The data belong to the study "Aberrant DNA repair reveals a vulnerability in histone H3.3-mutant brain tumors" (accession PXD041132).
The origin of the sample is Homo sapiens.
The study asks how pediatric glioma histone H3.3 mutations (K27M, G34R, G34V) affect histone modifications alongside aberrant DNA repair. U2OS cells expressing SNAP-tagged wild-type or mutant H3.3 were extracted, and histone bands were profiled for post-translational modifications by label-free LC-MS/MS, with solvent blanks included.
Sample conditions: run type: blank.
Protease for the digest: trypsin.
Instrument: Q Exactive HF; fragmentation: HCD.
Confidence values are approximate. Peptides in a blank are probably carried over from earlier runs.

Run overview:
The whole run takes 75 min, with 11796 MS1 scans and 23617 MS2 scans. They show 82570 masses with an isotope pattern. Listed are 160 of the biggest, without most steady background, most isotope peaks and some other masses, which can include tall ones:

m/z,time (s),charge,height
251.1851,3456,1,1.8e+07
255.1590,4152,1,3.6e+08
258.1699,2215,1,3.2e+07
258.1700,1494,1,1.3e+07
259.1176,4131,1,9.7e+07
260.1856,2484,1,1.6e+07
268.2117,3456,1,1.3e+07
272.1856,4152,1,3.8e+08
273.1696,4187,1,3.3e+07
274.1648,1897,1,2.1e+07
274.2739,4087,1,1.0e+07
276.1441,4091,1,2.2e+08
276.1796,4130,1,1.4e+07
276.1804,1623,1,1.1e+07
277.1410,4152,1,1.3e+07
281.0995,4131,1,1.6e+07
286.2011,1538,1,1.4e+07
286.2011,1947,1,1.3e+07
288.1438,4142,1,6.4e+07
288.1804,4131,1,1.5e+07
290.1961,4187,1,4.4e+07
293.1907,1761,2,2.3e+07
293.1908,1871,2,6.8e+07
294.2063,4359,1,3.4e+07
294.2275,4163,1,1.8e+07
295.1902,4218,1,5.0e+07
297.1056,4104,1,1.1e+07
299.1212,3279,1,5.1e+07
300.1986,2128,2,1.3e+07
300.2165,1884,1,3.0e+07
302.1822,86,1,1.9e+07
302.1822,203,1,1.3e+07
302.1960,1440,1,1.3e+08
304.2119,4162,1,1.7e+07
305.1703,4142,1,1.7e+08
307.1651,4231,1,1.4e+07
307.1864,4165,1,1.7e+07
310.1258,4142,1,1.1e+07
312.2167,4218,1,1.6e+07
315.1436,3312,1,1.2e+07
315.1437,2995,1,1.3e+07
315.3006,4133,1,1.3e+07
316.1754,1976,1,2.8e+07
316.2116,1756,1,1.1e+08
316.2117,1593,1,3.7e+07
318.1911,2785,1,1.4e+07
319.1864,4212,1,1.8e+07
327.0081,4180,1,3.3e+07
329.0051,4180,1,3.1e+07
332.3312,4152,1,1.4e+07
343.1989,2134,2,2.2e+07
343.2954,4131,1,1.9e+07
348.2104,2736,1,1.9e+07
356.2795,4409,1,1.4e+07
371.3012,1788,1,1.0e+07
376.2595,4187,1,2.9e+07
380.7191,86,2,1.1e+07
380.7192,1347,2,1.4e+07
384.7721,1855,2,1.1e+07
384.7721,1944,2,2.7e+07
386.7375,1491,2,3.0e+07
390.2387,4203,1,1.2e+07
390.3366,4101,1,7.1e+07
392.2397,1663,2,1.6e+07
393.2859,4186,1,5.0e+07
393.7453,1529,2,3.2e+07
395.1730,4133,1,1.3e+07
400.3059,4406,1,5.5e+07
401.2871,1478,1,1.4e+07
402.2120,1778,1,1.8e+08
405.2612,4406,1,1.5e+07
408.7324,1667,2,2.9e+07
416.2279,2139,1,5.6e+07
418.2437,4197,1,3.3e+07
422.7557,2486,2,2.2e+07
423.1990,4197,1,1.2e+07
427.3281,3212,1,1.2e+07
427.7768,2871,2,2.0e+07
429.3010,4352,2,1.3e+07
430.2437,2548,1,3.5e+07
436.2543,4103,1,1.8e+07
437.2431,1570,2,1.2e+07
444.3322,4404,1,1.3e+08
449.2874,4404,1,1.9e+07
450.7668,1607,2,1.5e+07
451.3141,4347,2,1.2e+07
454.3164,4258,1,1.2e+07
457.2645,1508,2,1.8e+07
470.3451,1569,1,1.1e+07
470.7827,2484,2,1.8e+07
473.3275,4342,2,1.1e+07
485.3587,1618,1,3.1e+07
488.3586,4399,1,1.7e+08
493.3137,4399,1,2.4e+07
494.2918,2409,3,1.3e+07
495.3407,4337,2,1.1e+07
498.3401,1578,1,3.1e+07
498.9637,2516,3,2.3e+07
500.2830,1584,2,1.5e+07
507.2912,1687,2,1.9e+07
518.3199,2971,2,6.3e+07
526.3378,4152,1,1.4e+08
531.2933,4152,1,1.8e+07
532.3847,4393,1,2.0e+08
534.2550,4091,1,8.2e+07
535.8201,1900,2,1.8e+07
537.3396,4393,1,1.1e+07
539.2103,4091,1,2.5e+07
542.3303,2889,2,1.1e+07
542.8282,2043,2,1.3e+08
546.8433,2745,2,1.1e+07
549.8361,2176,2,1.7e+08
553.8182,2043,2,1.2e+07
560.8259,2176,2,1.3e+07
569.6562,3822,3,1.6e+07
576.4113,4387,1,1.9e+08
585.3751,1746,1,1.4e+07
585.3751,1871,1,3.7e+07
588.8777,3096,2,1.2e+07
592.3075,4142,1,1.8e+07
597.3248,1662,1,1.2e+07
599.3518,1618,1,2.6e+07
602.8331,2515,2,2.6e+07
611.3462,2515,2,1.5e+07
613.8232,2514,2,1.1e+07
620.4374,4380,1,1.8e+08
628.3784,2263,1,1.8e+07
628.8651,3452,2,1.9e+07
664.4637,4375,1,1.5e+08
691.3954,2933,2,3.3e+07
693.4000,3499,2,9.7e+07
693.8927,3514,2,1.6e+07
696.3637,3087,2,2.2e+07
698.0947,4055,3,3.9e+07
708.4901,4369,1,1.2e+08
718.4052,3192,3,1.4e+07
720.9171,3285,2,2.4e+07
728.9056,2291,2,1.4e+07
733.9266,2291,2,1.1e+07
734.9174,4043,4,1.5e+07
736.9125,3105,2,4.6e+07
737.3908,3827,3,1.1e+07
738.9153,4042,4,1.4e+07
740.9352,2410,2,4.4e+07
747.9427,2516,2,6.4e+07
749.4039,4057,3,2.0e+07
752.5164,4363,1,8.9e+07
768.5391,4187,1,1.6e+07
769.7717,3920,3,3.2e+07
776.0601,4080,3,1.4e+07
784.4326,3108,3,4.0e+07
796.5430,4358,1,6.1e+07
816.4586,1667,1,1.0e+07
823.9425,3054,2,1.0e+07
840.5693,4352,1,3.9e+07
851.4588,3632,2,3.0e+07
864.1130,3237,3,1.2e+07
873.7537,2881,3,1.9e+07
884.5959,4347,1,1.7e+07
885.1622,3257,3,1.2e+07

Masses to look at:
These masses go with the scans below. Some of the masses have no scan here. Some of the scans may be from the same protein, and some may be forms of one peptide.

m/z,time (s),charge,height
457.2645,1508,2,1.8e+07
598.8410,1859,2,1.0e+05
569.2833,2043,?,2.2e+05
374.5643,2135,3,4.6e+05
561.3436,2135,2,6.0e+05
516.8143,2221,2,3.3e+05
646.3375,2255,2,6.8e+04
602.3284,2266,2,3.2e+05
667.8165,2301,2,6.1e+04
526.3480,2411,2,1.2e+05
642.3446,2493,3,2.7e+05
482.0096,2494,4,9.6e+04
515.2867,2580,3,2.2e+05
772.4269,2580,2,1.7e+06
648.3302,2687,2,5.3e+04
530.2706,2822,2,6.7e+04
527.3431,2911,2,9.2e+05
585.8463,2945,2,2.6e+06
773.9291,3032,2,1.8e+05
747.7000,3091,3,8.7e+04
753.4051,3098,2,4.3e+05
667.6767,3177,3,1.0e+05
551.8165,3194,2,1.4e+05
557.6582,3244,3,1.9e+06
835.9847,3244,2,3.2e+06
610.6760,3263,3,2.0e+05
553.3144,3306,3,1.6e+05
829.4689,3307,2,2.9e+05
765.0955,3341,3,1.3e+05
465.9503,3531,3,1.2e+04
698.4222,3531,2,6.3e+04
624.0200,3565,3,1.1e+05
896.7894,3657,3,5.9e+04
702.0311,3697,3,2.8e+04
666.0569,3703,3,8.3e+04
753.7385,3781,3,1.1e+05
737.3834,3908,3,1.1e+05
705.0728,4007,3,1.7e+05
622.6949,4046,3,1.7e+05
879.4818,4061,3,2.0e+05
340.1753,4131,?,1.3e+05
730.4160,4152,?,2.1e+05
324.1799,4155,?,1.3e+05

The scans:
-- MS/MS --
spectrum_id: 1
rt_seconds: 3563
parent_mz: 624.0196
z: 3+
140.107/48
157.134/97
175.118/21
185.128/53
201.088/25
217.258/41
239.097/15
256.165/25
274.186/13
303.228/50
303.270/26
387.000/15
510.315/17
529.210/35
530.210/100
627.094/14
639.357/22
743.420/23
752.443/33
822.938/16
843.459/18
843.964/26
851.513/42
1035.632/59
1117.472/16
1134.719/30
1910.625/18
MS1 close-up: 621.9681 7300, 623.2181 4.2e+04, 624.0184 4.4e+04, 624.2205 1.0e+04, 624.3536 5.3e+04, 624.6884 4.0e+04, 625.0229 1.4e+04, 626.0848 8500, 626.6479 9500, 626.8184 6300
Explained peaks:
175.12: y1 +R
274.19: y2 +V
510.32: y4 +HV
639.36: y5 +E
752.44: y6 +L
851.51: y7 +V
1035.63: y8 +K[Propionyl]
1134.72: y9 +V
743.42: y12^2 +TSY
843.46: y14^2 +AE
185.13: b2 +AL
256.17: b3 +A
157.13: a2
201.09: int AE
843.96: y14^2 M+1
Proposed sequence: ALAETSYVK[Propionyl]VLEHVVR [high, 90%]

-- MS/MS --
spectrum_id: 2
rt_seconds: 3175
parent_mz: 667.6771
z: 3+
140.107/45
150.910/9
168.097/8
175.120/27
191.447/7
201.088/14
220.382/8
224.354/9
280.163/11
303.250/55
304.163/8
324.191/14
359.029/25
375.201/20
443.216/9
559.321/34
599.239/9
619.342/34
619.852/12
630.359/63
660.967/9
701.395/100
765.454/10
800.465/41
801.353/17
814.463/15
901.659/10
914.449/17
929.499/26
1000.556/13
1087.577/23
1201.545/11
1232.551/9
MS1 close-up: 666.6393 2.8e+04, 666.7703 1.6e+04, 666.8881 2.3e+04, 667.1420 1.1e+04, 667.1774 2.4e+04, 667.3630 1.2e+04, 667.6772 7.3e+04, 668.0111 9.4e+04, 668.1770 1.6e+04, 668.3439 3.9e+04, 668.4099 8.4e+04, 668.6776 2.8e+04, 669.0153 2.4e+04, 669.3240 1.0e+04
Explained peaks:
175.12: y1 +R
304.16: y2 +E
375.20: y3 +A
559.32: y4 +K[Propionyl]
280.16: y4^2
630.36: y5 +A
701.40: y6 +A
800.47: y7 +V
929.50: y8 +E
1000.56: y9 +A
1087.58: y10 +S
914.45: b8
201.09: int AE
Proposed sequence: LAETQEEISAEVAAK[Propionyl]AER [high, 90%]

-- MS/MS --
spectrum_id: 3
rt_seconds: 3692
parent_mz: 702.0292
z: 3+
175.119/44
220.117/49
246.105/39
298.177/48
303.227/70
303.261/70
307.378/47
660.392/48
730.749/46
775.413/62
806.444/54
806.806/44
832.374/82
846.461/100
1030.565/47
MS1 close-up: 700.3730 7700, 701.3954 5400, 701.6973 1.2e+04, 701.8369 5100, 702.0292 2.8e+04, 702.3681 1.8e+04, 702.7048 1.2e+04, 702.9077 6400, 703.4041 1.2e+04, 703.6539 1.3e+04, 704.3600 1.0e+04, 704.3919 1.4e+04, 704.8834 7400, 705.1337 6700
Explained peaks:
660.39: y6
775.41: y7 +D
846.46: y8 +A
1030.57: y9 +K[Propionyl]
220.12: b4^2
832.37: b7 +DFM
Proposed sequence: HSTLDFMLGAK[Propionyl]ADGETILK with an M+1 precursor [low, 40%]; or anything else [low, 60%]

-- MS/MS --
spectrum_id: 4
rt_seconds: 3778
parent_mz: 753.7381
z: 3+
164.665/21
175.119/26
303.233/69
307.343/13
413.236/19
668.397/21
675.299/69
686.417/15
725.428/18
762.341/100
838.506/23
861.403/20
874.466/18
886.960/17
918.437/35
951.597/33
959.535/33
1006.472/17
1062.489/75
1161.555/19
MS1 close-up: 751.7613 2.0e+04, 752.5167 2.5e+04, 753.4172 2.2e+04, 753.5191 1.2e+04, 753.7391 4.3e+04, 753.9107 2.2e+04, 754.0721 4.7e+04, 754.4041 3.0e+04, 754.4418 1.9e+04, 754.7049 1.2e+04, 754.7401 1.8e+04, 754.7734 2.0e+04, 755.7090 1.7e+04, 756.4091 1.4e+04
Explained peaks:
175.12: y1 +R
675.30: y7
762.34: y8 +S
861.40: y9 +V
918.44: y10 +G
1062.49: y12 +GS
1161.56: y13 +V
413.24: b3 +DLK[Propionyl]
668.40: b5 +AK[Propionyl]
725.43: b6 +G
838.51: b7 +I
951.60: b8 +L
Proposed sequence: DLK[Propionyl]AK[Propionyl]GILFVGSGVSGGEEGAR [high, 85%]; or anything else [very low, 15%]

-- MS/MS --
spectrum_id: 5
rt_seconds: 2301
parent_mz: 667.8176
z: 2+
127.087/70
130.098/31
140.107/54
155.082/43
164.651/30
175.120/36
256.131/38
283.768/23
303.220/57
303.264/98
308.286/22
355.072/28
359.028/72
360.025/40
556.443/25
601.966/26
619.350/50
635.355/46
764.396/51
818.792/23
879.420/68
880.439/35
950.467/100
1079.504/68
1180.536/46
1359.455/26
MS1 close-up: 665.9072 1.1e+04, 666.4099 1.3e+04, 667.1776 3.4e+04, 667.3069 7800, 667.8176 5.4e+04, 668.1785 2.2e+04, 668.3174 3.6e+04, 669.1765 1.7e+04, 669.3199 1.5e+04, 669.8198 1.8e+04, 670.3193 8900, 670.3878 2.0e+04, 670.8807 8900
Explained peaks:
175.12: y1 +R
635.36: y4 +LM[Oxidation]K[Lactyl]
764.40: y5 +E
879.42: y6 +D
950.47: y7 +A
1079.50: y8 +E
1180.54: y9 +T
155.08: b2 +GP
256.13: b3 +T
127.09: a2
Proposed sequence: GPTEADELM[Oxidation]K[Lactyl]R [moderate, 75%]; or anything else [very low, 25%]

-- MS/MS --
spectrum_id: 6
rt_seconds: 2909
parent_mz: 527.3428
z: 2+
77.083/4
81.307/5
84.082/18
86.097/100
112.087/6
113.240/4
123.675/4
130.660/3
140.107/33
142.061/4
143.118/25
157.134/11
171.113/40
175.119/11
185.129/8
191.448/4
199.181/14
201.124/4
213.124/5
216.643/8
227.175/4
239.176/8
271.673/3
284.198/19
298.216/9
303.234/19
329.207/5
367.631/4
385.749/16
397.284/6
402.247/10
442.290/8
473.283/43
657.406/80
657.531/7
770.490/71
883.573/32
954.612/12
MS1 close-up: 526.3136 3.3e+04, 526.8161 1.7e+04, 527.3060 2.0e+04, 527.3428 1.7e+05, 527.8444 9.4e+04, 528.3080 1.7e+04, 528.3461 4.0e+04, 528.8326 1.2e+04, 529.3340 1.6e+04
Explained peaks:
175.12: y1 +R
402.25: y3 +NL
473.28: y4 +A
657.41: y5 +K[Propionyl]
329.21: y5^2
770.49: y6 +L
385.75: y6^2
883.57: y7 +I
442.29: y7^2
954.61: y8 +A
171.11: b2 +VA
284.20: b3 +I
397.28: b4 +L
143.12: a2
157.13: int AI-28
185.13: int AI
199.18: int IL-28
227.18: int IL
298.22: int LK[Propionyl]
86.10: immonium L/I
112.09: immonium R-17
Proposed sequence: VAILK[Propionyl]ANLR [high, 90%]

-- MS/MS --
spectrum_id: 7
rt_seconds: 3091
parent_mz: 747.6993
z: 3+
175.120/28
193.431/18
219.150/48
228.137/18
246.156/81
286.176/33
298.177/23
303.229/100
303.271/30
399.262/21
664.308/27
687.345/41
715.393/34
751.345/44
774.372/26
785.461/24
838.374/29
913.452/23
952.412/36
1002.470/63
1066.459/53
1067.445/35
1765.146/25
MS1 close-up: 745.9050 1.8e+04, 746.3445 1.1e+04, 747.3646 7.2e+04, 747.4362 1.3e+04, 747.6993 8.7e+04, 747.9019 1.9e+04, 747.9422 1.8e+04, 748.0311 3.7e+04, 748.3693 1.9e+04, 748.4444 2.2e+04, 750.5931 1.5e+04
Explained peaks:
175.12: y1 +R
246.16: y2 +A
664.31: y6
751.35: y7 +S
838.37: y8 +S
952.41: y9 +N
1066.46: y10 +N
687.35: y7-64
774.37: y8-64
219.15: a2
286.18: int TK[Propionyl]
399.26: int TK[Propionyl]I
Proposed sequence: FVTK[Propionyl]INMNGINNSSGM[Oxidation]VDAR with an M+1 precursor [low, 40%]; or anything else [low, 60%]

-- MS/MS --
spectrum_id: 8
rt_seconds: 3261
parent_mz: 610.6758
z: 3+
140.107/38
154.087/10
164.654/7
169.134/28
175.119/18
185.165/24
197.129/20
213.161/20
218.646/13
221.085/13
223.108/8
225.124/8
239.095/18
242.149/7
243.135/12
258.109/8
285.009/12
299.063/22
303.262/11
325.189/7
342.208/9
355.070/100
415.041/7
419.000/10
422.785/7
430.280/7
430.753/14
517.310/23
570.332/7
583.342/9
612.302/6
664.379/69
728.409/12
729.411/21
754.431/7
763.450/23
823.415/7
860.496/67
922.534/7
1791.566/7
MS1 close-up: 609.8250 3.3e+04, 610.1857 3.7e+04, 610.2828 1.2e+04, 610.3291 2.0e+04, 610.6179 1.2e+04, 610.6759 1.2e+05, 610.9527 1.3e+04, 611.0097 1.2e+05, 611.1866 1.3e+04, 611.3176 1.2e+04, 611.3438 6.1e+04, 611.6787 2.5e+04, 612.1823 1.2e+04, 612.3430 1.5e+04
Explained peaks:
175.12: y1 +R
430.28: y3 +K[Propionyl]A
517.31: y4 +S
664.38: y5 +F
763.45: y6 +V
860.50: y7 +P
430.75: y7^2
213.16: b2 +VL
342.21: b3 +E
583.34: b5 +QL
185.17: a2
Proposed sequence: VLEQLTGQTPVFSK[Propionyl]AR [high, 90%]

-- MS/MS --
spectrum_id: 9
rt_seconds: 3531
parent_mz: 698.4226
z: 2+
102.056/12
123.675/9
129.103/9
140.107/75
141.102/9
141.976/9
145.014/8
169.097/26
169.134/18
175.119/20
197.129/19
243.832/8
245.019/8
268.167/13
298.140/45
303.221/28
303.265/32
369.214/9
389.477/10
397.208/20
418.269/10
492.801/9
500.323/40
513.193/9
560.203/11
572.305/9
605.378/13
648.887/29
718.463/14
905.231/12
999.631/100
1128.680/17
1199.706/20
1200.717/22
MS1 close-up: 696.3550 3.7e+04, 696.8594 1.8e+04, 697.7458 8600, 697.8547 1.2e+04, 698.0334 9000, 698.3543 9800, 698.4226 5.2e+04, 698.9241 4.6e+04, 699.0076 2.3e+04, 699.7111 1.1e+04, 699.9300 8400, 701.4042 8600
Explained peaks:
175.12: y1 +R
605.38: y5
718.46: y6 +L
999.63: y8 +PK[Propionyl]
500.32: y8^2
1128.68: y9 +E
1199.71: y10 +A
648.89: y11^2 +P
197.13: b2 +VP
268.17: b3 +A
397.21: b4 +E
169.13: a2
369.21: a4
141.10: int PA-28
169.10: int PA
298.14: int PAE
102.06: immonium E
1200.72: y10 M+1
Proposed sequence: VPAEPK[Propionyl]LAFVIR [high, 90%]

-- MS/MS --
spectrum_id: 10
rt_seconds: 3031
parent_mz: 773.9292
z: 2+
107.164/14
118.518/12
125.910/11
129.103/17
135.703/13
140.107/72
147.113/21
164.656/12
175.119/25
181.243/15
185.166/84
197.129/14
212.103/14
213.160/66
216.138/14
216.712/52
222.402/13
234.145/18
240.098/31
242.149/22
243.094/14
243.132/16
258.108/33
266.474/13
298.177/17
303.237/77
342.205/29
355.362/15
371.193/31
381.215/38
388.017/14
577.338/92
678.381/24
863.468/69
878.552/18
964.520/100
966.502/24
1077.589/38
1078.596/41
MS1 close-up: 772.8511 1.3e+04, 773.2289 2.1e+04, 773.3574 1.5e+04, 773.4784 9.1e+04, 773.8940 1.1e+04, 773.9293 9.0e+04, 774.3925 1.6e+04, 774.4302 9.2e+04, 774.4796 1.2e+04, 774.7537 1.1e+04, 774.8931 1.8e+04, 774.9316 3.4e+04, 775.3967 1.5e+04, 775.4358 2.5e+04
Relative to scan 8, the neutral mass is about 283.16 Da lighter. Recurring here: scan 8's b2 and b3. Shifted by that mass: that scan's y3 to 147.11 (y1 here), y4 to 234.15 (y2 here), y5 to 381.22 (y3 here), y7 to 577.34 (y5 here).
Explained peaks:
147.11: y1 +K
234.15: y2 +S
381.22: y3 +F
577.34: y5 +PV
678.38: y6 +T
863.47: y8 +GQ
964.52: y9 +T
1077.59: y10 +L
213.16: b2 +VL
342.21: b3 +E
129.10: y1-18
216.14: y2-18
185.17: a2
197.13: int PV
240.10: int EQ-18
242.15: int QL
243.13: int LE
258.11: int EQ
298.18: int TPV
371.19: int LEQ
1078.60: y10 M+1
Proposed sequence: VLEQLTGQTPVFSK [very high, 99%]

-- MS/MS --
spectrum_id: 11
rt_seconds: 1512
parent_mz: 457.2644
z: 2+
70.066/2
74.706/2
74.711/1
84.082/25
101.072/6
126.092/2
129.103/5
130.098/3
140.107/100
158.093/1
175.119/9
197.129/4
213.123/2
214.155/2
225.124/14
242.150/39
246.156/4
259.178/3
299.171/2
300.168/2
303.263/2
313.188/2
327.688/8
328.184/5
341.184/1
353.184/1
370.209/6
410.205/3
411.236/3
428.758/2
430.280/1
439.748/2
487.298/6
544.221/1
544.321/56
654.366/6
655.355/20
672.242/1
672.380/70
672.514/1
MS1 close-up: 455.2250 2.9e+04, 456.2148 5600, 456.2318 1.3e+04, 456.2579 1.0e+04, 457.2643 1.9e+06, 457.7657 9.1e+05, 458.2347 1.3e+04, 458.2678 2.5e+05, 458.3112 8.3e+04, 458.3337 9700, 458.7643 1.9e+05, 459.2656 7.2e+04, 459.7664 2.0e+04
Explained peaks:
175.12: y1 +R
246.16: y2 +A
430.28: y3 +K[Propionyl]
487.30: y4 +G
544.32: y5 +G
672.38: y6 +Q
428.76: y7^2 +K[Propionyl]
242.15: b2 +GK[Propionyl]
370.21: b3 +Q
158.09: y1-17
655.36: y6-17
328.18: y6-17^2
225.12: b2-17
353.18: b3-17
410.21: b4-17
214.16: a2
299.17: int GGK[Propionyl]
313.19: int K[Propionyl]Q
101.07: immonium Q
Proposed sequence: GK[Propionyl]QGGK[Propionyl]AR [high, 90%]

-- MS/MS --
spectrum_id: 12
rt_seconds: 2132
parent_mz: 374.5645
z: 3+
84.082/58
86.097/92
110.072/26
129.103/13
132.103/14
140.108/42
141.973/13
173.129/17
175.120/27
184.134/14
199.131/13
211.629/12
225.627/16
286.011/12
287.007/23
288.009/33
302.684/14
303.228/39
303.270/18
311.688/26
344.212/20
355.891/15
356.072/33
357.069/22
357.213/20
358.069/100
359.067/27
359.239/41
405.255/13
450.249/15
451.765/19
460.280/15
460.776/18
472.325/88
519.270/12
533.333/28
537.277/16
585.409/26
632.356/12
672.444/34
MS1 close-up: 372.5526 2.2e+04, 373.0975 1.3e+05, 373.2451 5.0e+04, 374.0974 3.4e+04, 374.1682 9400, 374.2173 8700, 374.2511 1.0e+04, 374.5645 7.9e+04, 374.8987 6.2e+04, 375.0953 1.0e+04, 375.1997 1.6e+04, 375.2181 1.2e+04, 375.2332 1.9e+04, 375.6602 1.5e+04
Explained peaks:
175.12: y1 +R
359.24: y2 +K[Propionyl]
472.33: y3 +L
585.41: y4 +L
672.44: y5 +S
405.26: y6^2 +H
450.25: b3 +K[Propionyl]QH
225.63: b3^2
537.28: b4 +S
460.28: y7-18^2
460.78: y7-17^2
519.27: b4-18
632.36: b5-18
86.10: immonium L/I
110.07: immonium H
Proposed sequence: K[Propionyl]QHSLLK[Propionyl]R [high, 85%]; or anything else [very low, 15%]

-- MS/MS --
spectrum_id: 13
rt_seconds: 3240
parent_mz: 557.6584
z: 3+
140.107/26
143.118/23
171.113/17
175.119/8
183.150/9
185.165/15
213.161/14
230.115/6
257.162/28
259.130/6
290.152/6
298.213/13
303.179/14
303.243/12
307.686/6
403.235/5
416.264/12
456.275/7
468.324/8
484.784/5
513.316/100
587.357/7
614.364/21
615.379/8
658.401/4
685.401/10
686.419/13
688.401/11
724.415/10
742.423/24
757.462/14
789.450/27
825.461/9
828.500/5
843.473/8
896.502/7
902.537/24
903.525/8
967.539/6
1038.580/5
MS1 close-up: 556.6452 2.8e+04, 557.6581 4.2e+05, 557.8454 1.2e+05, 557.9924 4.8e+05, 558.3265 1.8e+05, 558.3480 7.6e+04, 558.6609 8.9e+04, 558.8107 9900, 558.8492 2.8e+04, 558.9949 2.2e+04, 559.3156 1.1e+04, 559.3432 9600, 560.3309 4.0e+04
Explained peaks:
175.12: y1 +R
303.18: y3 +AG
416.26: y4 +I
513.32: y5 +P
257.16: y5^2
614.36: y6 +T
307.69: y6^2
685.40: y7 +A
742.42: y8 +G
843.47: y9 +T
171.11: b2 +AV
468.32: b4 +LK[Propionyl]
686.42: b6 +FA
757.46: b7 +A
828.50: b8 +A
724.42: y8-18
825.46: y9-18
896.50: y10-18
967.54: y11-18
1038.58: y12-18
456.28: b9-18^2
484.78: b10-18^2
143.12: a2
185.17: int VL-28
213.16: int VL
230.12: int ATG
290.15: int FAA
298.21: int LK[Propionyl]
403.24: int K[Propionyl]FA
Proposed sequence: AVLK[Propionyl]FAAATGATPIAGR [high, 85%]; or anything else [very low, 15%]

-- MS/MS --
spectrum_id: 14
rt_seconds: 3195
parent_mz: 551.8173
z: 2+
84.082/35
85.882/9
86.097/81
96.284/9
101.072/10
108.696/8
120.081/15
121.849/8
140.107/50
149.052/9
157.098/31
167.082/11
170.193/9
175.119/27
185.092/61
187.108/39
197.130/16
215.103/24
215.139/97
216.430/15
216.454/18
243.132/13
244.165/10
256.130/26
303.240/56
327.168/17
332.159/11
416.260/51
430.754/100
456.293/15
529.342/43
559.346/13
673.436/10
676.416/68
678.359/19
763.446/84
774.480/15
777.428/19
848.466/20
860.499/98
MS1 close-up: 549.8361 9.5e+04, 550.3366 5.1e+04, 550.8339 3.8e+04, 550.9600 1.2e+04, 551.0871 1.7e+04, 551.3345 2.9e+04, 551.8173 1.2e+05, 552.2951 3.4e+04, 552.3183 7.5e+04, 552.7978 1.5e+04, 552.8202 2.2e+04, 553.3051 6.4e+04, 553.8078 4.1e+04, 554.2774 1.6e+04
Explained peaks:
175.12: y1 +R
416.26: y3 +GK[Propionyl]
529.34: y4 +L
676.42: y5 +F
763.45: y6 +S
860.50: y7 +P
430.75: y7^2
243.13: b2 +EL
215.14: a2
157.10: int PS-28
167.08: int PS-18
185.09: int PS
332.16: int PSF
86.10: immonium L/I
120.08: immonium F
Proposed sequence: ELPSFLGK[Propionyl]R [high, 90%]

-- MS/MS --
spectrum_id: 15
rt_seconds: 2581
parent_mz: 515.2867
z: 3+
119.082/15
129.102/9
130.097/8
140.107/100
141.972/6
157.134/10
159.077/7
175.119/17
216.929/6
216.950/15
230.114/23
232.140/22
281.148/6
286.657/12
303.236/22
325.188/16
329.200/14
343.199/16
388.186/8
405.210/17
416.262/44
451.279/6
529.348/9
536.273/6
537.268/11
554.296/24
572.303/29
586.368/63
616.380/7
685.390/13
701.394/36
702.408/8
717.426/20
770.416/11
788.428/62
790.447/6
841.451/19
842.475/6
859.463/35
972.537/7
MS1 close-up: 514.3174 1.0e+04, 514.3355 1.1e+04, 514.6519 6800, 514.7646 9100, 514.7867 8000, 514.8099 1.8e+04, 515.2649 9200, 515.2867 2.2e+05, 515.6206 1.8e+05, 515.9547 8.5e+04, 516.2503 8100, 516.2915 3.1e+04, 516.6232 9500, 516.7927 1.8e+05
Explained peaks:
175.12: y1 +R
232.14: y2 +G
416.26: y3 +K[Propionyl]
529.35: y4 +L
586.37: y5 +G
701.39: y6 +D
788.43: y7 +S
859.46: y8 +A
972.54: y9 +I
230.11: b2 +TQ
388.19: b4 +GT
572.30: b5 +K[Propionyl]
286.66: b5^2
685.39: b6 +I
343.20: b6^2
770.42: y7-18
841.45: y8-18
554.30: b5-18
159.08: int GT
Proposed sequence: TQGTK[Propionyl]IASDGLK[Propionyl]GR [high, 90%]

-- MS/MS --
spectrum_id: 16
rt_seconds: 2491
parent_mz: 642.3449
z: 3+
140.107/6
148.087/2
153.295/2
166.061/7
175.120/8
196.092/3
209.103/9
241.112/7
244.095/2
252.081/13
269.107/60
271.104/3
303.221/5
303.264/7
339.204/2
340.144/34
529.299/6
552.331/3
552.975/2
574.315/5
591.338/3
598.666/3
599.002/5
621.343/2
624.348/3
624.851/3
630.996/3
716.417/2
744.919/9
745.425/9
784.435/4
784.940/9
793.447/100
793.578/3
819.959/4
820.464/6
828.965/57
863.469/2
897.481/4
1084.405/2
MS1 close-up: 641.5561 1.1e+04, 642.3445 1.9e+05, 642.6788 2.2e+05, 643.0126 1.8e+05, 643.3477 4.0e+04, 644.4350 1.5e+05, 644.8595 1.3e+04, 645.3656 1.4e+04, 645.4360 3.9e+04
Explained peaks:
175.12: y1 +R
591.34: y4 +PYR
624.35: y11^2
744.92: y13^2 +GK[Propionyl]
793.45: y14^2 +P
529.30: y14^3
828.97: y15^2 +A
552.98: y15^3
598.67: y16^3 +H
269.11: b2 +MH
340.14: b3 +A
574.32: y4-17
784.44: y14-18^2
784.94: y14-17^2
819.96: y15-18^2
241.11: a2
209.10: int HA
339.20: int PGK[Propionyl]
599.00: y16^3 M+1
624.85: y11^2 M+1
745.43: y13^2 M+1
820.46: y15-18^2 M+1
Proposed sequence: MHAPGK[Propionyl]GLSQSALPYRR [high, 90%]

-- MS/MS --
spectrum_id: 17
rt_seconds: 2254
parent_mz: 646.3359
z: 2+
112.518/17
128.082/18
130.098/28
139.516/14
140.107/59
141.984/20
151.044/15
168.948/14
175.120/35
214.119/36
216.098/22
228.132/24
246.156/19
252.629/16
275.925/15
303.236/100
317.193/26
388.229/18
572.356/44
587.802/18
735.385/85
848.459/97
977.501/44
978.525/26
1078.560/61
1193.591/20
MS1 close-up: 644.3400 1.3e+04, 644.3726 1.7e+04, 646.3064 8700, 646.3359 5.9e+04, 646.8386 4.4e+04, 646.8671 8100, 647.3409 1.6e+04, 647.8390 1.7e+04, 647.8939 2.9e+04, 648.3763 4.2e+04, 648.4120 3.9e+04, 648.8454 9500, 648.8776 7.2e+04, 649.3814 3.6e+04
Explained peaks:
175.12: y1 +R
246.16: y2 +A
317.19: y3 +A
388.23: y4 +A
735.39: y6 +M[Oxidation]K[Lactyl]
848.46: y7 +L
977.50: y8 +E
1078.56: y9 +T
214.12: b2 +VN
587.80: y10-18^2
216.10: int NT
Proposed sequence: VNTELM[Oxidation]K[Lactyl]AAAR [moderate, 75%]; or anything else [very low, 25%]

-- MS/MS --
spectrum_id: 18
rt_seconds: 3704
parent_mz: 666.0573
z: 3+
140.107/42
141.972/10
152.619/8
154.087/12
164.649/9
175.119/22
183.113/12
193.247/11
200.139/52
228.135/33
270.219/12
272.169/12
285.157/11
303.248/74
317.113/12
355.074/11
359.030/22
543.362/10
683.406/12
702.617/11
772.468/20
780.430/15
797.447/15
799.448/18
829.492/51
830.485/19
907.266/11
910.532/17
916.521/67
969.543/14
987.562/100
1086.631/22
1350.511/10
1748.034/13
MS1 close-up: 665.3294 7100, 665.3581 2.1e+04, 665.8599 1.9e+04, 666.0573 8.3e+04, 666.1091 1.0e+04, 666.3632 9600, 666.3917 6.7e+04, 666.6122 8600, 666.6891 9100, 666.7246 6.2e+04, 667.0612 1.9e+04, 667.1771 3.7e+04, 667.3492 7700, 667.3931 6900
Explained peaks:
175.12: y1 +R
543.36: y4 +K[Propionyl]AL
772.47: y7 +GTA
829.49: y8 +G
916.52: y9 +S
987.56: y10 +A
1086.63: y11 +V
228.14: b2 +NL
683.41: b7
797.45: b8 +N
910.53: b9 +L
969.54: y10-18
780.43: b8-17
200.14: a2
285.16: int GLN
Proposed sequence: NLTALGLNLVASGGTAK[Propionyl]ALR [high, 90%]

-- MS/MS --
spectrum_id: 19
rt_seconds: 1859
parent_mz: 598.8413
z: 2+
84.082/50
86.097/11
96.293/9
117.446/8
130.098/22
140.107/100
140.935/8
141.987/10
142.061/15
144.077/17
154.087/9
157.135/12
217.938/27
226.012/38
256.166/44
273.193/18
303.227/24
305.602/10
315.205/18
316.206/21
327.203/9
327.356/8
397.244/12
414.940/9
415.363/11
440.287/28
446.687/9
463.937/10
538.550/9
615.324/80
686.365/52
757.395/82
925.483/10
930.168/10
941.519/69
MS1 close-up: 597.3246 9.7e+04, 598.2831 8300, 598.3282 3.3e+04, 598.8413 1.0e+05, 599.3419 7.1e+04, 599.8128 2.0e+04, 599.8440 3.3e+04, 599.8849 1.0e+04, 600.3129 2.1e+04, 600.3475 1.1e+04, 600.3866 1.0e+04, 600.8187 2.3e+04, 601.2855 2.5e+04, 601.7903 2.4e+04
Explained peaks:
615.32: y7
686.37: y8 +A
757.40: y9 +A
941.52: y10 +K[Propionyl]
256.17: b2 +AK[Propionyl]
440.29: b3 +K[Propionyl]
327.20: int K[Propionyl]AA
Proposed sequence: AK[Propionyl]K[Propionyl]AAPGAAGSR [low, 40%]; or anything else [low, 60%]

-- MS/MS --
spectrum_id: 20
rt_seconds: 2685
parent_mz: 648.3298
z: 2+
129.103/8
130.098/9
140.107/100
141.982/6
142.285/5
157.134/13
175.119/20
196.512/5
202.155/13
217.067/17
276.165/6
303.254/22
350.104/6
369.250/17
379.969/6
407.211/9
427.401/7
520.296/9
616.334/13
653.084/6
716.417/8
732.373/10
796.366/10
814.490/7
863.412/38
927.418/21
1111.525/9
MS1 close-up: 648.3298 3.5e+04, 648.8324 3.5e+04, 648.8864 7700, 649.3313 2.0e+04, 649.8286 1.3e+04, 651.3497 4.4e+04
Explained peaks:
175.12: y1 +R
276.17: y2 +T
407.21: y3 +M
520.30: y4 +I
796.37: y6 +M[Oxidation]E
927.42: y7 +M
1111.53: y8 +K[Propionyl]
369.25: b2 +K[Propionyl]K[Propionyl]
732.37: y6-64
863.41: y7-64
157.13: a1
616.33: precursor-64^2
Proposed sequence: K[Propionyl]K[Propionyl]MM[Oxidation]EIMTR [low, 60%]; or [Propionyl]-KK[Propionyl]MM[Oxidation]EIMTR [very low, 25%]; or anything else [very low, 15%]

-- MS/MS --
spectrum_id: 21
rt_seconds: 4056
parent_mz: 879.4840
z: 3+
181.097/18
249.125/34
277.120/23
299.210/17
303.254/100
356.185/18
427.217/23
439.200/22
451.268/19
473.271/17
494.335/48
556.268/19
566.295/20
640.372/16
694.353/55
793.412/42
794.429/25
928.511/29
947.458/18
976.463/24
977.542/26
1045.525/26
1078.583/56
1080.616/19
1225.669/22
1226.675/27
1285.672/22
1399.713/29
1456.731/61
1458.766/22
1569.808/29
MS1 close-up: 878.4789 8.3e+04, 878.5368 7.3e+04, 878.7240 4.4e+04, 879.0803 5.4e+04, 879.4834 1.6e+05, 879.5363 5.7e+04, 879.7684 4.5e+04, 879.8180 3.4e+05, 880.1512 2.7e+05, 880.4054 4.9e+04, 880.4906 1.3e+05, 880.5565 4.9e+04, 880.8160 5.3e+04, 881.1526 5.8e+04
Explained peaks:
451.27: y3 +YLR
566.30: y4 +D
694.35: y5 +Q
793.41: y6 +V
977.54: y7 +K[Propionyl]
1078.58: y8 +T
1225.67: y9 +F
1399.71: y11 +SS
1456.73: y12 +G
1569.81: y13 +L
277.12: b2 +EF
556.27: b5-18
249.13: a2
494.34: int PLVK[Propionyl]
1226.68: y9 M+1
Proposed sequence: EFPTVPLVK[Propionyl]LGSSFTK[Propionyl]VQDYLR [high, 90%]

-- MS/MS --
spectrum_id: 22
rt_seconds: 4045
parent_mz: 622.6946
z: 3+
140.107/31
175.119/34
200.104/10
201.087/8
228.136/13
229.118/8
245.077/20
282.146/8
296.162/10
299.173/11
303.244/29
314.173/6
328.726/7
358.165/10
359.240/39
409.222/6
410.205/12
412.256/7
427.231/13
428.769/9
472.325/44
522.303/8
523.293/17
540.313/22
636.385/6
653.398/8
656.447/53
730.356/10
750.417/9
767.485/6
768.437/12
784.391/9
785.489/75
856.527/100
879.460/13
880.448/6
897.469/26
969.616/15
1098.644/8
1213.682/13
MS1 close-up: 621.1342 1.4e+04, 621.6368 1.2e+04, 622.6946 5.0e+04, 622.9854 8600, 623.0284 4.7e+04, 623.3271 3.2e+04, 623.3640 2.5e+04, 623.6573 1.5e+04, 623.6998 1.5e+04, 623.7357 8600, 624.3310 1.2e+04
Explained peaks:
175.12: y1 +R
359.24: y2 +K[Propionyl]
472.33: y3 +L
656.45: y4 +K[Propionyl]
328.73: y4^2
785.49: y5 +E
856.53: y6 +A
428.77: y6^2
969.62: y7 +L
1098.64: y8 +E
1213.68: y9 +D
200.10: b2 +QA
299.17: b3 +V
427.23: b4 +Q
540.31: b5 +I
653.40: b6 +L
897.47: b8 +DE
767.49: y5-18
282.15: b3-17
409.22: b4-18
410.21: b4-17
522.30: b5-18
523.29: b5-17
750.42: b7-18
879.46: b8-18
880.45: b8-17
201.09: int AE
228.14: int VQ
229.12: int LD
245.08: int DE
296.16: int EK[Propionyl]-18
314.17: int EK[Propionyl]
412.26: int AVQI
Proposed sequence: QAVQILDELAEK[Propionyl]LK[Propionyl]R [high, 90%]

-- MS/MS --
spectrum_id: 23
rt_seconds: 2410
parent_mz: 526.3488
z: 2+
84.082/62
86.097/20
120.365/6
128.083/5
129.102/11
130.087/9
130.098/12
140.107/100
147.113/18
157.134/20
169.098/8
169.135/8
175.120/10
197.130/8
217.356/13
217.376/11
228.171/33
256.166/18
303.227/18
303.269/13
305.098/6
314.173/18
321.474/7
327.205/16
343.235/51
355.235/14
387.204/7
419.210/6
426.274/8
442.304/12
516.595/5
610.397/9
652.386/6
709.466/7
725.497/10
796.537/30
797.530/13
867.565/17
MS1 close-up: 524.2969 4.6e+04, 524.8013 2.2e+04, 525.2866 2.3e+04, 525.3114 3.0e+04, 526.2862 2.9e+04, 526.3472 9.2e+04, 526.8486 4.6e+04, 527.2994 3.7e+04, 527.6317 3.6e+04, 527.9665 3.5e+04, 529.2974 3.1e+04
Explained peaks:
147.11: y1 +K
343.24: y3 +PV
442.30: y4 +V
725.50: y6 +K[Propionyl]V
796.54: y7 +A
867.57: y8 +A
256.17: b2 +K[Propionyl]A
327.21: b3 +A
610.40: b5 +K[Propionyl]V
709.47: b6 +V
355.24: b6^2
129.10: y1-18
130.09: y1-17
157.13: a1
228.17: a2
169.14: int VP-28
197.13: int VP
426.27: int AAK[Propionyl]V
84.08: immonium K-17
Proposed sequence: K[Propionyl]AAK[Propionyl]VVPVK [moderate, 75%]; or [Propionyl]-KAAK[Propionyl]VVPVK [very low, 15%]

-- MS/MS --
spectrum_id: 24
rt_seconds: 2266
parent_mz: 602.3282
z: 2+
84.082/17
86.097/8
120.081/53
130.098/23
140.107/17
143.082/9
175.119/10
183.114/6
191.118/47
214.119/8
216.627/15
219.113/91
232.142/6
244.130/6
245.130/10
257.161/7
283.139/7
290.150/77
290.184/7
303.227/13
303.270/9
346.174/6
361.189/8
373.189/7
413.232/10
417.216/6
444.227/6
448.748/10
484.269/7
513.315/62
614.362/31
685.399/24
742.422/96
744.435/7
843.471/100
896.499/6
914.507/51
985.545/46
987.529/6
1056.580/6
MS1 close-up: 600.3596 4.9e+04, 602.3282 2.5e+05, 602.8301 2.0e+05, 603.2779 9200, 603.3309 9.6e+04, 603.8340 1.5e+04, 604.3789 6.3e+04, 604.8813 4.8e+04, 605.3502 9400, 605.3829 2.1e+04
Against scan 13, this peptide measures about 467.31 Da lighter. The peaks in common include that scan's y1, y5, y6, y7, y8 and y9. Moved by the same mass: that scan's b6 to 219.11 (b2 here), b7 to 290.15 (b3 here), b8 to 361.19 (b4 here).
Explained peaks:
175.12: y1 +R
232.14: y2 +G
513.32: y5 +PIA
614.36: y6 +T
685.40: y7 +A
742.42: y8 +G
843.47: y9 +T
914.51: y10 +A
985.55: y11 +A
1056.58: y12 +A
219.11: b2 +FA
290.15: b3 +A
361.19: b4 +A
413.23: y9-18^2
896.50: y10-18
448.75: y10-18^2
484.27: y11-18^2
444.23: b5-18
191.12: a2
143.08: int AA
214.12: int AAA
244.13: int AAT
86.10: immonium L/I
120.08: immonium F
Proposed sequence: FAAATGATPIAGR [very high, 99%]

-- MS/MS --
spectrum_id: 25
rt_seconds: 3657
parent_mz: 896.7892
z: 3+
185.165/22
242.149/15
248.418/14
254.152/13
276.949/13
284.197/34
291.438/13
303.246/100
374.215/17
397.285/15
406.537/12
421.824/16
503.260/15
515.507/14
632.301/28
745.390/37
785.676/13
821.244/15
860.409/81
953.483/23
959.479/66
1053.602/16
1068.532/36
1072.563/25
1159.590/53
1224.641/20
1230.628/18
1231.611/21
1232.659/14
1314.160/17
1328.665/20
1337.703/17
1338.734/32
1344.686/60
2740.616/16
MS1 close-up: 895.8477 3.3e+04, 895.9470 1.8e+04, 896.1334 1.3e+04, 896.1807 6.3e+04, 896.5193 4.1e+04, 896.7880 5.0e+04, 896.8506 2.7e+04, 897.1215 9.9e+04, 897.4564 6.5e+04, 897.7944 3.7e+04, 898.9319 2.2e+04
Explained peaks:
374.22: y3 +AQR
503.26: y4 +E
632.30: y5 +E
745.39: y6 +I
860.41: y7 +D
959.48: y8 +V
1072.56: y9 +L
1159.59: y10 +S
1230.63: y11 +A
284.20: b2 +VK[Propionyl]
397.29: b3 +L
1068.53: b9
1231.61: b10 +Y
1344.69: b11 +I
242.15: int LQ
Proposed sequence: VK[Propionyl]LQNAENDYINASLVDIEEAQR [high, 90%]

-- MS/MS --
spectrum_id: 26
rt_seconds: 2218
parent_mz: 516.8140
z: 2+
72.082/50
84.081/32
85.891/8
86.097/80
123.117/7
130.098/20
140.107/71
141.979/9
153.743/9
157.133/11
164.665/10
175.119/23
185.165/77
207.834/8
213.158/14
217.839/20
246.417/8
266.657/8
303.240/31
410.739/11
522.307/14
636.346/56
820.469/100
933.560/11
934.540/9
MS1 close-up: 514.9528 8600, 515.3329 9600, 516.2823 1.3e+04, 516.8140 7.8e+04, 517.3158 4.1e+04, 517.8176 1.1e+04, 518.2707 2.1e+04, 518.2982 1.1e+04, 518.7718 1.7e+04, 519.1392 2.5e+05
Explained peaks:
175.12: y1 +R
522.31: y3 +YK[Propionyl]
636.35: y4 +N
820.47: y5 +K[Propionyl]
410.74: y5^2
933.56: y6 +I
213.16: b2 +VI
185.17: a2
72.08: immonium V
86.10: immonium L/I
Proposed sequence: VIK[Propionyl]NYK[Propionyl]R [high, 90%]

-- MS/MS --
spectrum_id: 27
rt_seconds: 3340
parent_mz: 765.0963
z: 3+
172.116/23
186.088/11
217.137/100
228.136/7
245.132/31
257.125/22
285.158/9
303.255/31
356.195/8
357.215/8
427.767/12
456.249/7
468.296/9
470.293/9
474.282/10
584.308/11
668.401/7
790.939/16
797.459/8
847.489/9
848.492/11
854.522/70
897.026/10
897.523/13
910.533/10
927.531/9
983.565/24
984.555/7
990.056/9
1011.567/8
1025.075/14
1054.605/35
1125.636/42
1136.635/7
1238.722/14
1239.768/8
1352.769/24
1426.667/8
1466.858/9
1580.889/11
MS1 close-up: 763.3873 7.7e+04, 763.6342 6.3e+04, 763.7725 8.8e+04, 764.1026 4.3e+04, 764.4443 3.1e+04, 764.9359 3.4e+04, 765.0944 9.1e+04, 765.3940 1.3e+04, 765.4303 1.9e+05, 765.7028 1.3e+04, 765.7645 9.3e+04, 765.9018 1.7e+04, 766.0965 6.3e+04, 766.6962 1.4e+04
Explained peaks:
474.28: y4
854.52: y7 +PK[Propionyl]V
427.77: y7^2
983.57: y8 +E
1054.61: y9 +A
1125.64: y10 +A
1238.72: y11 +L
1352.77: y12 +N
1580.89: y14 +DI
790.94: y14^2
847.49: y15^2 +L
897.03: y16^2 +V
1025.08: y19^2 +AGQ
245.13: b2 +MI
217.14: a2
186.09: int GQ
228.14: int QV
257.13: int AGQ
285.16: int GQV
356.20: int AGQV
456.25: int QVLD
897.52: y16^2 M+1
Proposed sequence: MIAGQVLDINLAAEPK[Propionyl]VNRGK [high, 90%]

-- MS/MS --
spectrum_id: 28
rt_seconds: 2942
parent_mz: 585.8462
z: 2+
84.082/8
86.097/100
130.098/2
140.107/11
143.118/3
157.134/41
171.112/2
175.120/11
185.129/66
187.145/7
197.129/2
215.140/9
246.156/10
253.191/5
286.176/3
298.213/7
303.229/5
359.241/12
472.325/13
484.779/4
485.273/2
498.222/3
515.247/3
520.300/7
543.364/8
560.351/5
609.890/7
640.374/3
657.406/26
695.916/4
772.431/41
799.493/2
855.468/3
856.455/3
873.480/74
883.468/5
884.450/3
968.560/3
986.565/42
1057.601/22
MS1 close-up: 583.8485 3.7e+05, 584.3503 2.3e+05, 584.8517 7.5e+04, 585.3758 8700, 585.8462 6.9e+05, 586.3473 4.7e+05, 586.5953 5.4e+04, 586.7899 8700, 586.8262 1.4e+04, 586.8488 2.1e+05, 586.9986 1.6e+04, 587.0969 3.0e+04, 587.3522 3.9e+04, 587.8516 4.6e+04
Explained peaks:
175.12: y1 +R
246.16: y2 +A
359.24: y3 +I
472.33: y4 +L
543.36: y5 +A
657.41: y6 +N
772.43: y7 +D
873.48: y8 +T
986.57: y9 +L
1057.60: y10 +A
185.13: b2 +IA
298.21: b3 +L
640.37: y6-17
855.47: y8-18
856.46: y8-17
968.56: y9-18
484.78: y9-18^2
485.27: y9-17^2
520.30: y10-18^2
157.13: a2
187.15: int LT-28
197.13: int LT-18
215.14: int LT
286.18: int ALT
86.10: immonium L/I
Proposed sequence: IALTDNALIAR [very high, 99%]

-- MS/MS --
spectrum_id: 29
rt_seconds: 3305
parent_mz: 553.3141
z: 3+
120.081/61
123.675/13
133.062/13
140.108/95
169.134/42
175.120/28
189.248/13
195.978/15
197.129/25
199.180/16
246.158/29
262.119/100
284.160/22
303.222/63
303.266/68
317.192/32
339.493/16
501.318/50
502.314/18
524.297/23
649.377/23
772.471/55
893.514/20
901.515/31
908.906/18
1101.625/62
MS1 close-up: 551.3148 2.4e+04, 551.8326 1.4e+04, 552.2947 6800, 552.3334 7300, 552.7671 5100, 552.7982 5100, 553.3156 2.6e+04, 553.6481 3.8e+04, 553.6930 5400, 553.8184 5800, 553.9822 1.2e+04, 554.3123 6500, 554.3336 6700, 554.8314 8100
Explained peaks:
175.12: y1 +R
246.16: y2 +A
317.19: y3 +A
501.32: y4 +K[Propionyl]
772.47: y6 +SK[Propionyl]
901.52: y7 +E
1101.63: y9 +SL
649.38: y11^2 +PV
262.12: b2 +FN
169.13: int VP-28
197.13: int VP
284.16: int PVS
120.08: immonium F
Proposed sequence: FNVPVSLESK[Propionyl]K[Propionyl]AAR [high, 90%]

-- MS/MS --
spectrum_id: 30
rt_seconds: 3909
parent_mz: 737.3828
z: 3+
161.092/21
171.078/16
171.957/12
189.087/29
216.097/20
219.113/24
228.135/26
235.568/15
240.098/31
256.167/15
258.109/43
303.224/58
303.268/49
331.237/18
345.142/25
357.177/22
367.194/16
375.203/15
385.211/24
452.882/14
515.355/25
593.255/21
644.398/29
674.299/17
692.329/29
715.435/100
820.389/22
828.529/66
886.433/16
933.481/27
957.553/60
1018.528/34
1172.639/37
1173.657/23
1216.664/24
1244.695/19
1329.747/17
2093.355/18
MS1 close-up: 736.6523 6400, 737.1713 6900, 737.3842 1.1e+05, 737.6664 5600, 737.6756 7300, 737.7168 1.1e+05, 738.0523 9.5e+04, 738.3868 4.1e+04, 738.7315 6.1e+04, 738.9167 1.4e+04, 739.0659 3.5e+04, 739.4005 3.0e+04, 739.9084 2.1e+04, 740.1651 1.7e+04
Explained peaks:
331.24: y3 +ALK
515.36: y4 +K[Propionyl]
644.40: y5 +E
715.44: y6 +A
828.53: y7 +I
957.55: y8 +E
1172.64: y10 +SQ
189.09: b2 +ST
593.26: b6
692.33: b7 +V
820.39: b8 +Q
171.08: b2-18
161.09: a2
216.10: int SQ
219.11: int AF
228.14: int VQ
240.10: int QE-18
256.17: int K[Propionyl]A
258.11: int QE
345.14: int SQE
375.20: int FVQ
385.21: int AEK[Propionyl]
Proposed sequence: STGEAFVQFASQEIAEK[Propionyl]ALK [high, 90%]

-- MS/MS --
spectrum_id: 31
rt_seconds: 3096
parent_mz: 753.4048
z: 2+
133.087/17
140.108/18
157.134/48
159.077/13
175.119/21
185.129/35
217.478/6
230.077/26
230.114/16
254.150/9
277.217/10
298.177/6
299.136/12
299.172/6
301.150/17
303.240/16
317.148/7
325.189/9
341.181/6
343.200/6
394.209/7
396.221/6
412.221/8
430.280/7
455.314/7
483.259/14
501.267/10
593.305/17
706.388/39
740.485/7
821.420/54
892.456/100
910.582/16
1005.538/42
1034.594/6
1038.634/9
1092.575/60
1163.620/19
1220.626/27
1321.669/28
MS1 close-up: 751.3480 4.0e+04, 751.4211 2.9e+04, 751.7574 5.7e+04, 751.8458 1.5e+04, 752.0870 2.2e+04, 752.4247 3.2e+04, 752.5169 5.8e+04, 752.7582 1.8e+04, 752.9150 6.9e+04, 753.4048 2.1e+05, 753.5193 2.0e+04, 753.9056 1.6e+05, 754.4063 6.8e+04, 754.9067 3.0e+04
Explained peaks:
175.12: y1 +R
593.31: y4 +M[Oxidation]AK[Lactyl]
706.39: y5 +I
821.42: y6 +D
892.46: y7 +A
1005.54: y8 +L
1092.58: y9 +S
1163.62: y10 +A
1220.63: y11 +G
1321.67: y12 +T
185.13: b2 +AI
343.20: b4 +TG
501.27: b6 +AS
325.19: b4-18
396.22: b5-18
483.26: b6-18
157.13: a2
159.08: int TG
230.11: int TGA
317.15: int TGAS
Proposed sequence: AITGASLADIM[Oxidation]AK[Lactyl]R [moderate, 75%]; or anything else [very low, 25%]

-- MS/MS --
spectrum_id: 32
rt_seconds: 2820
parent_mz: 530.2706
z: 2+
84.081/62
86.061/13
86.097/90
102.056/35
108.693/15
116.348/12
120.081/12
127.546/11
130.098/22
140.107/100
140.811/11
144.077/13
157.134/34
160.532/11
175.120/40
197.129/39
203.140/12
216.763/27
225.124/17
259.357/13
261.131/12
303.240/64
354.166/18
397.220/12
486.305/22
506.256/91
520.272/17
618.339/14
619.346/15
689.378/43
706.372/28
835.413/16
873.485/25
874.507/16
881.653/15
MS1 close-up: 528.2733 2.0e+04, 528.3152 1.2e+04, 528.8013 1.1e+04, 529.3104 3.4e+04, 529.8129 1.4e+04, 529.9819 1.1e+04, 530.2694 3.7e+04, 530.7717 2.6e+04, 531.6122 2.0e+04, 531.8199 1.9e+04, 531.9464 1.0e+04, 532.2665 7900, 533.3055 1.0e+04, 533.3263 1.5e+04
Explained peaks:
175.12: y1 +R
506.26: y4 +TTE
619.35: y5 +I
706.37: y6 +S
835.41: y7 +E
225.12: b2 +[Gln->pyro-Glu]-QL
354.17: b3 +E
197.13: a2
86.10: immonium L/I
102.06: immonium E
Proposed sequence: [Gln->pyro-Glu]-QLESITTER [very high, 99%]

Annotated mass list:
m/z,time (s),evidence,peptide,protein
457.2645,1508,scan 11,GK[Propionyl]QGGK[Propionyl]AR,H2AC18 (or a close relative)
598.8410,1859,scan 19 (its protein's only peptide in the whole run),AK[Propionyl]K[Propionyl]AAPGAAGSR (only a guess),"H1-10, if the peptide is right (rests on one peptide)"
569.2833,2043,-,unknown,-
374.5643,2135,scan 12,K[Propionyl]QHSLLK[Propionyl]R,RPS15
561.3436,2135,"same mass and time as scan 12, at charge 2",K[Propionyl]QHSLLK[Propionyl]R,RPS15
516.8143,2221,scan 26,VIK[Propionyl]NYK[Propionyl]R,MAGEA4 (or a close relative)
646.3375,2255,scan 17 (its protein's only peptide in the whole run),VNTELM[Oxidation]K[Lactyl]AAAR (uncertain),"TPP1, if the peptide is right (rests on one peptide)"
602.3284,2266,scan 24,FAAATGATPIAGR,RPSA (or a close relative)
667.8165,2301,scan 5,GPTEADELM[Oxidation]K[Lactyl]R (uncertain),"G6PD, if the peptide is right"
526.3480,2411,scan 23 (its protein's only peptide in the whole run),K[Propionyl]AAK[Propionyl]VVPVK (site uncertain),NCL (rests on one peptide)
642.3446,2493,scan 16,MHAPGK[Propionyl]GLSQSALPYRR,RPS13
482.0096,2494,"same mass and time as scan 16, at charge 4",MHAPGK[Propionyl]GLSQSALPYRR,RPS13
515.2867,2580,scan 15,TQGTK[Propionyl]IASDGLK[Propionyl]GR,RPS3A
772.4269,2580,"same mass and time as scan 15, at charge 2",TQGTK[Propionyl]IASDGLK[Propionyl]GR,RPS3A
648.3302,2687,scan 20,K[Propionyl]K[Propionyl]MM[Oxidation]EIMTR (site uncertain),RPS3A
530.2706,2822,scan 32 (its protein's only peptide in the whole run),[Gln->pyro-Glu]-QLESITTER,"KRT75 (or a close relative), a contaminant (rests on one peptide)"
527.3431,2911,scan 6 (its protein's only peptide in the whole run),VAILK[Propionyl]ANLR,VCP (rests on one peptide)
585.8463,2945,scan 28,IALTDNALIAR,RPL7
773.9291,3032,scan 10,VLEQLTGQTPVFSK,RPL11
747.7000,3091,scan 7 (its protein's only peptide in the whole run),FVTK[Propionyl]INMNGINNSSGM[Oxidation]VDAR with an M+1 precursor (only a guess),"UBE2V2, if the peptide is right (rests on one peptide)"
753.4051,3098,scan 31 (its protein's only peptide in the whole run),AITGASLADIM[Oxidation]AK[Lactyl]R (uncertain),"RPL24, if the peptide is right (rests on one peptide)"
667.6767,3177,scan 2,LAETQEEISAEVAAK[Propionyl]AER,LUC7L2
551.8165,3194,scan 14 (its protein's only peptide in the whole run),ELPSFLGK[Propionyl]R,S100A4 (rests on one peptide)
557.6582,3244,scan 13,AVLK[Propionyl]FAAATGATPIAGR,RPSA (or a close relative)
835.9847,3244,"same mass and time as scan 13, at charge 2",AVLK[Propionyl]FAAATGATPIAGR,RPSA (or a close relative)
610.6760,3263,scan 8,VLEQLTGQTPVFSK[Propionyl]AR,RPL11
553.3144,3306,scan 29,FNVPVSLESK[Propionyl]K[Propionyl]AAR,SARNP
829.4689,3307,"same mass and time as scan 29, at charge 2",FNVPVSLESK[Propionyl]K[Propionyl]AAR,SARNP
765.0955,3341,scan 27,MIAGQVLDINLAAEPK[Propionyl]VNRGK,HNRNPC
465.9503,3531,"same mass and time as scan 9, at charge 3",VPAEPK[Propionyl]LAFVIR,RPL7
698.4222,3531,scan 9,VPAEPK[Propionyl]LAFVIR,RPL7
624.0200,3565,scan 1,ALAETSYVK[Propionyl]VLEHVVR,MAGEA4 (or a close relative)
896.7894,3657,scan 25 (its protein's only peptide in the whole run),VK[Propionyl]LQNAENDYINASLVDIEEAQR,PTPN2 (rests on one peptide)
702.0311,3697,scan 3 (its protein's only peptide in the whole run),HSTLDFMLGAK[Propionyl]ADGETILK with an M+1 precursor (only a guess),"SMS, if the peptide is right (rests on one peptide)"
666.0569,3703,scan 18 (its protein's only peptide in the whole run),NLTALGLNLVASGGTAK[Propionyl]ALR,ATIC (rests on one peptide)
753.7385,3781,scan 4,DLK[Propionyl]AK[Propionyl]GILFVGSGVSGGEEGAR,PGD
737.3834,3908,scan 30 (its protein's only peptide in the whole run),STGEAFVQFASQEIAEK[Propionyl]ALK,HNRNPH1 (or a close relative) (rests on one peptide)
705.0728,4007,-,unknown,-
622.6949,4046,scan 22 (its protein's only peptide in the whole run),QAVQILDELAEK[Propionyl]LK[Propionyl]R,SH3GL1 (rests on one peptide)
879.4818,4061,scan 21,EFPTVPLVK[Propionyl]LGSSFTK[Propionyl]VQDYLR,UGP2
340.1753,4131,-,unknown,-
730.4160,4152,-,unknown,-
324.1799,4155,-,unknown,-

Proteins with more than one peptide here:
- Scans 1 and 26: 2 peptides of Melanoma-associated antigen 4 (MAGEA4, P43358). These scans cover residues 140-146 and 278-293 of its 317 residues. Each could also come from a close relative.
- Scans 8 and 10: 2 peptides of Large ribosomal subunit protein uL5 (RPL11, P62913). These scans cover residues 39-54 of its 178 residues.
- Scans 9 and 28: 2 peptides of Large ribosomal subunit protein uL30 (RPL7, P18124). These scans cover residues 83-94 and 167-177 of its 248 residues.
- Scans 13 and 24: 2 peptides of Small ribosomal subunit protein uS2 (RPSA, P08865). These scans cover residues 86-102 of its 295 residues. Each could also come from a close relative.
- Scans 15 and 20: 2 peptides of Small ribosomal subunit protein eS1 (RPS3A, P61247). These scans cover residues 52-65 and 166-174 of its 264 residues.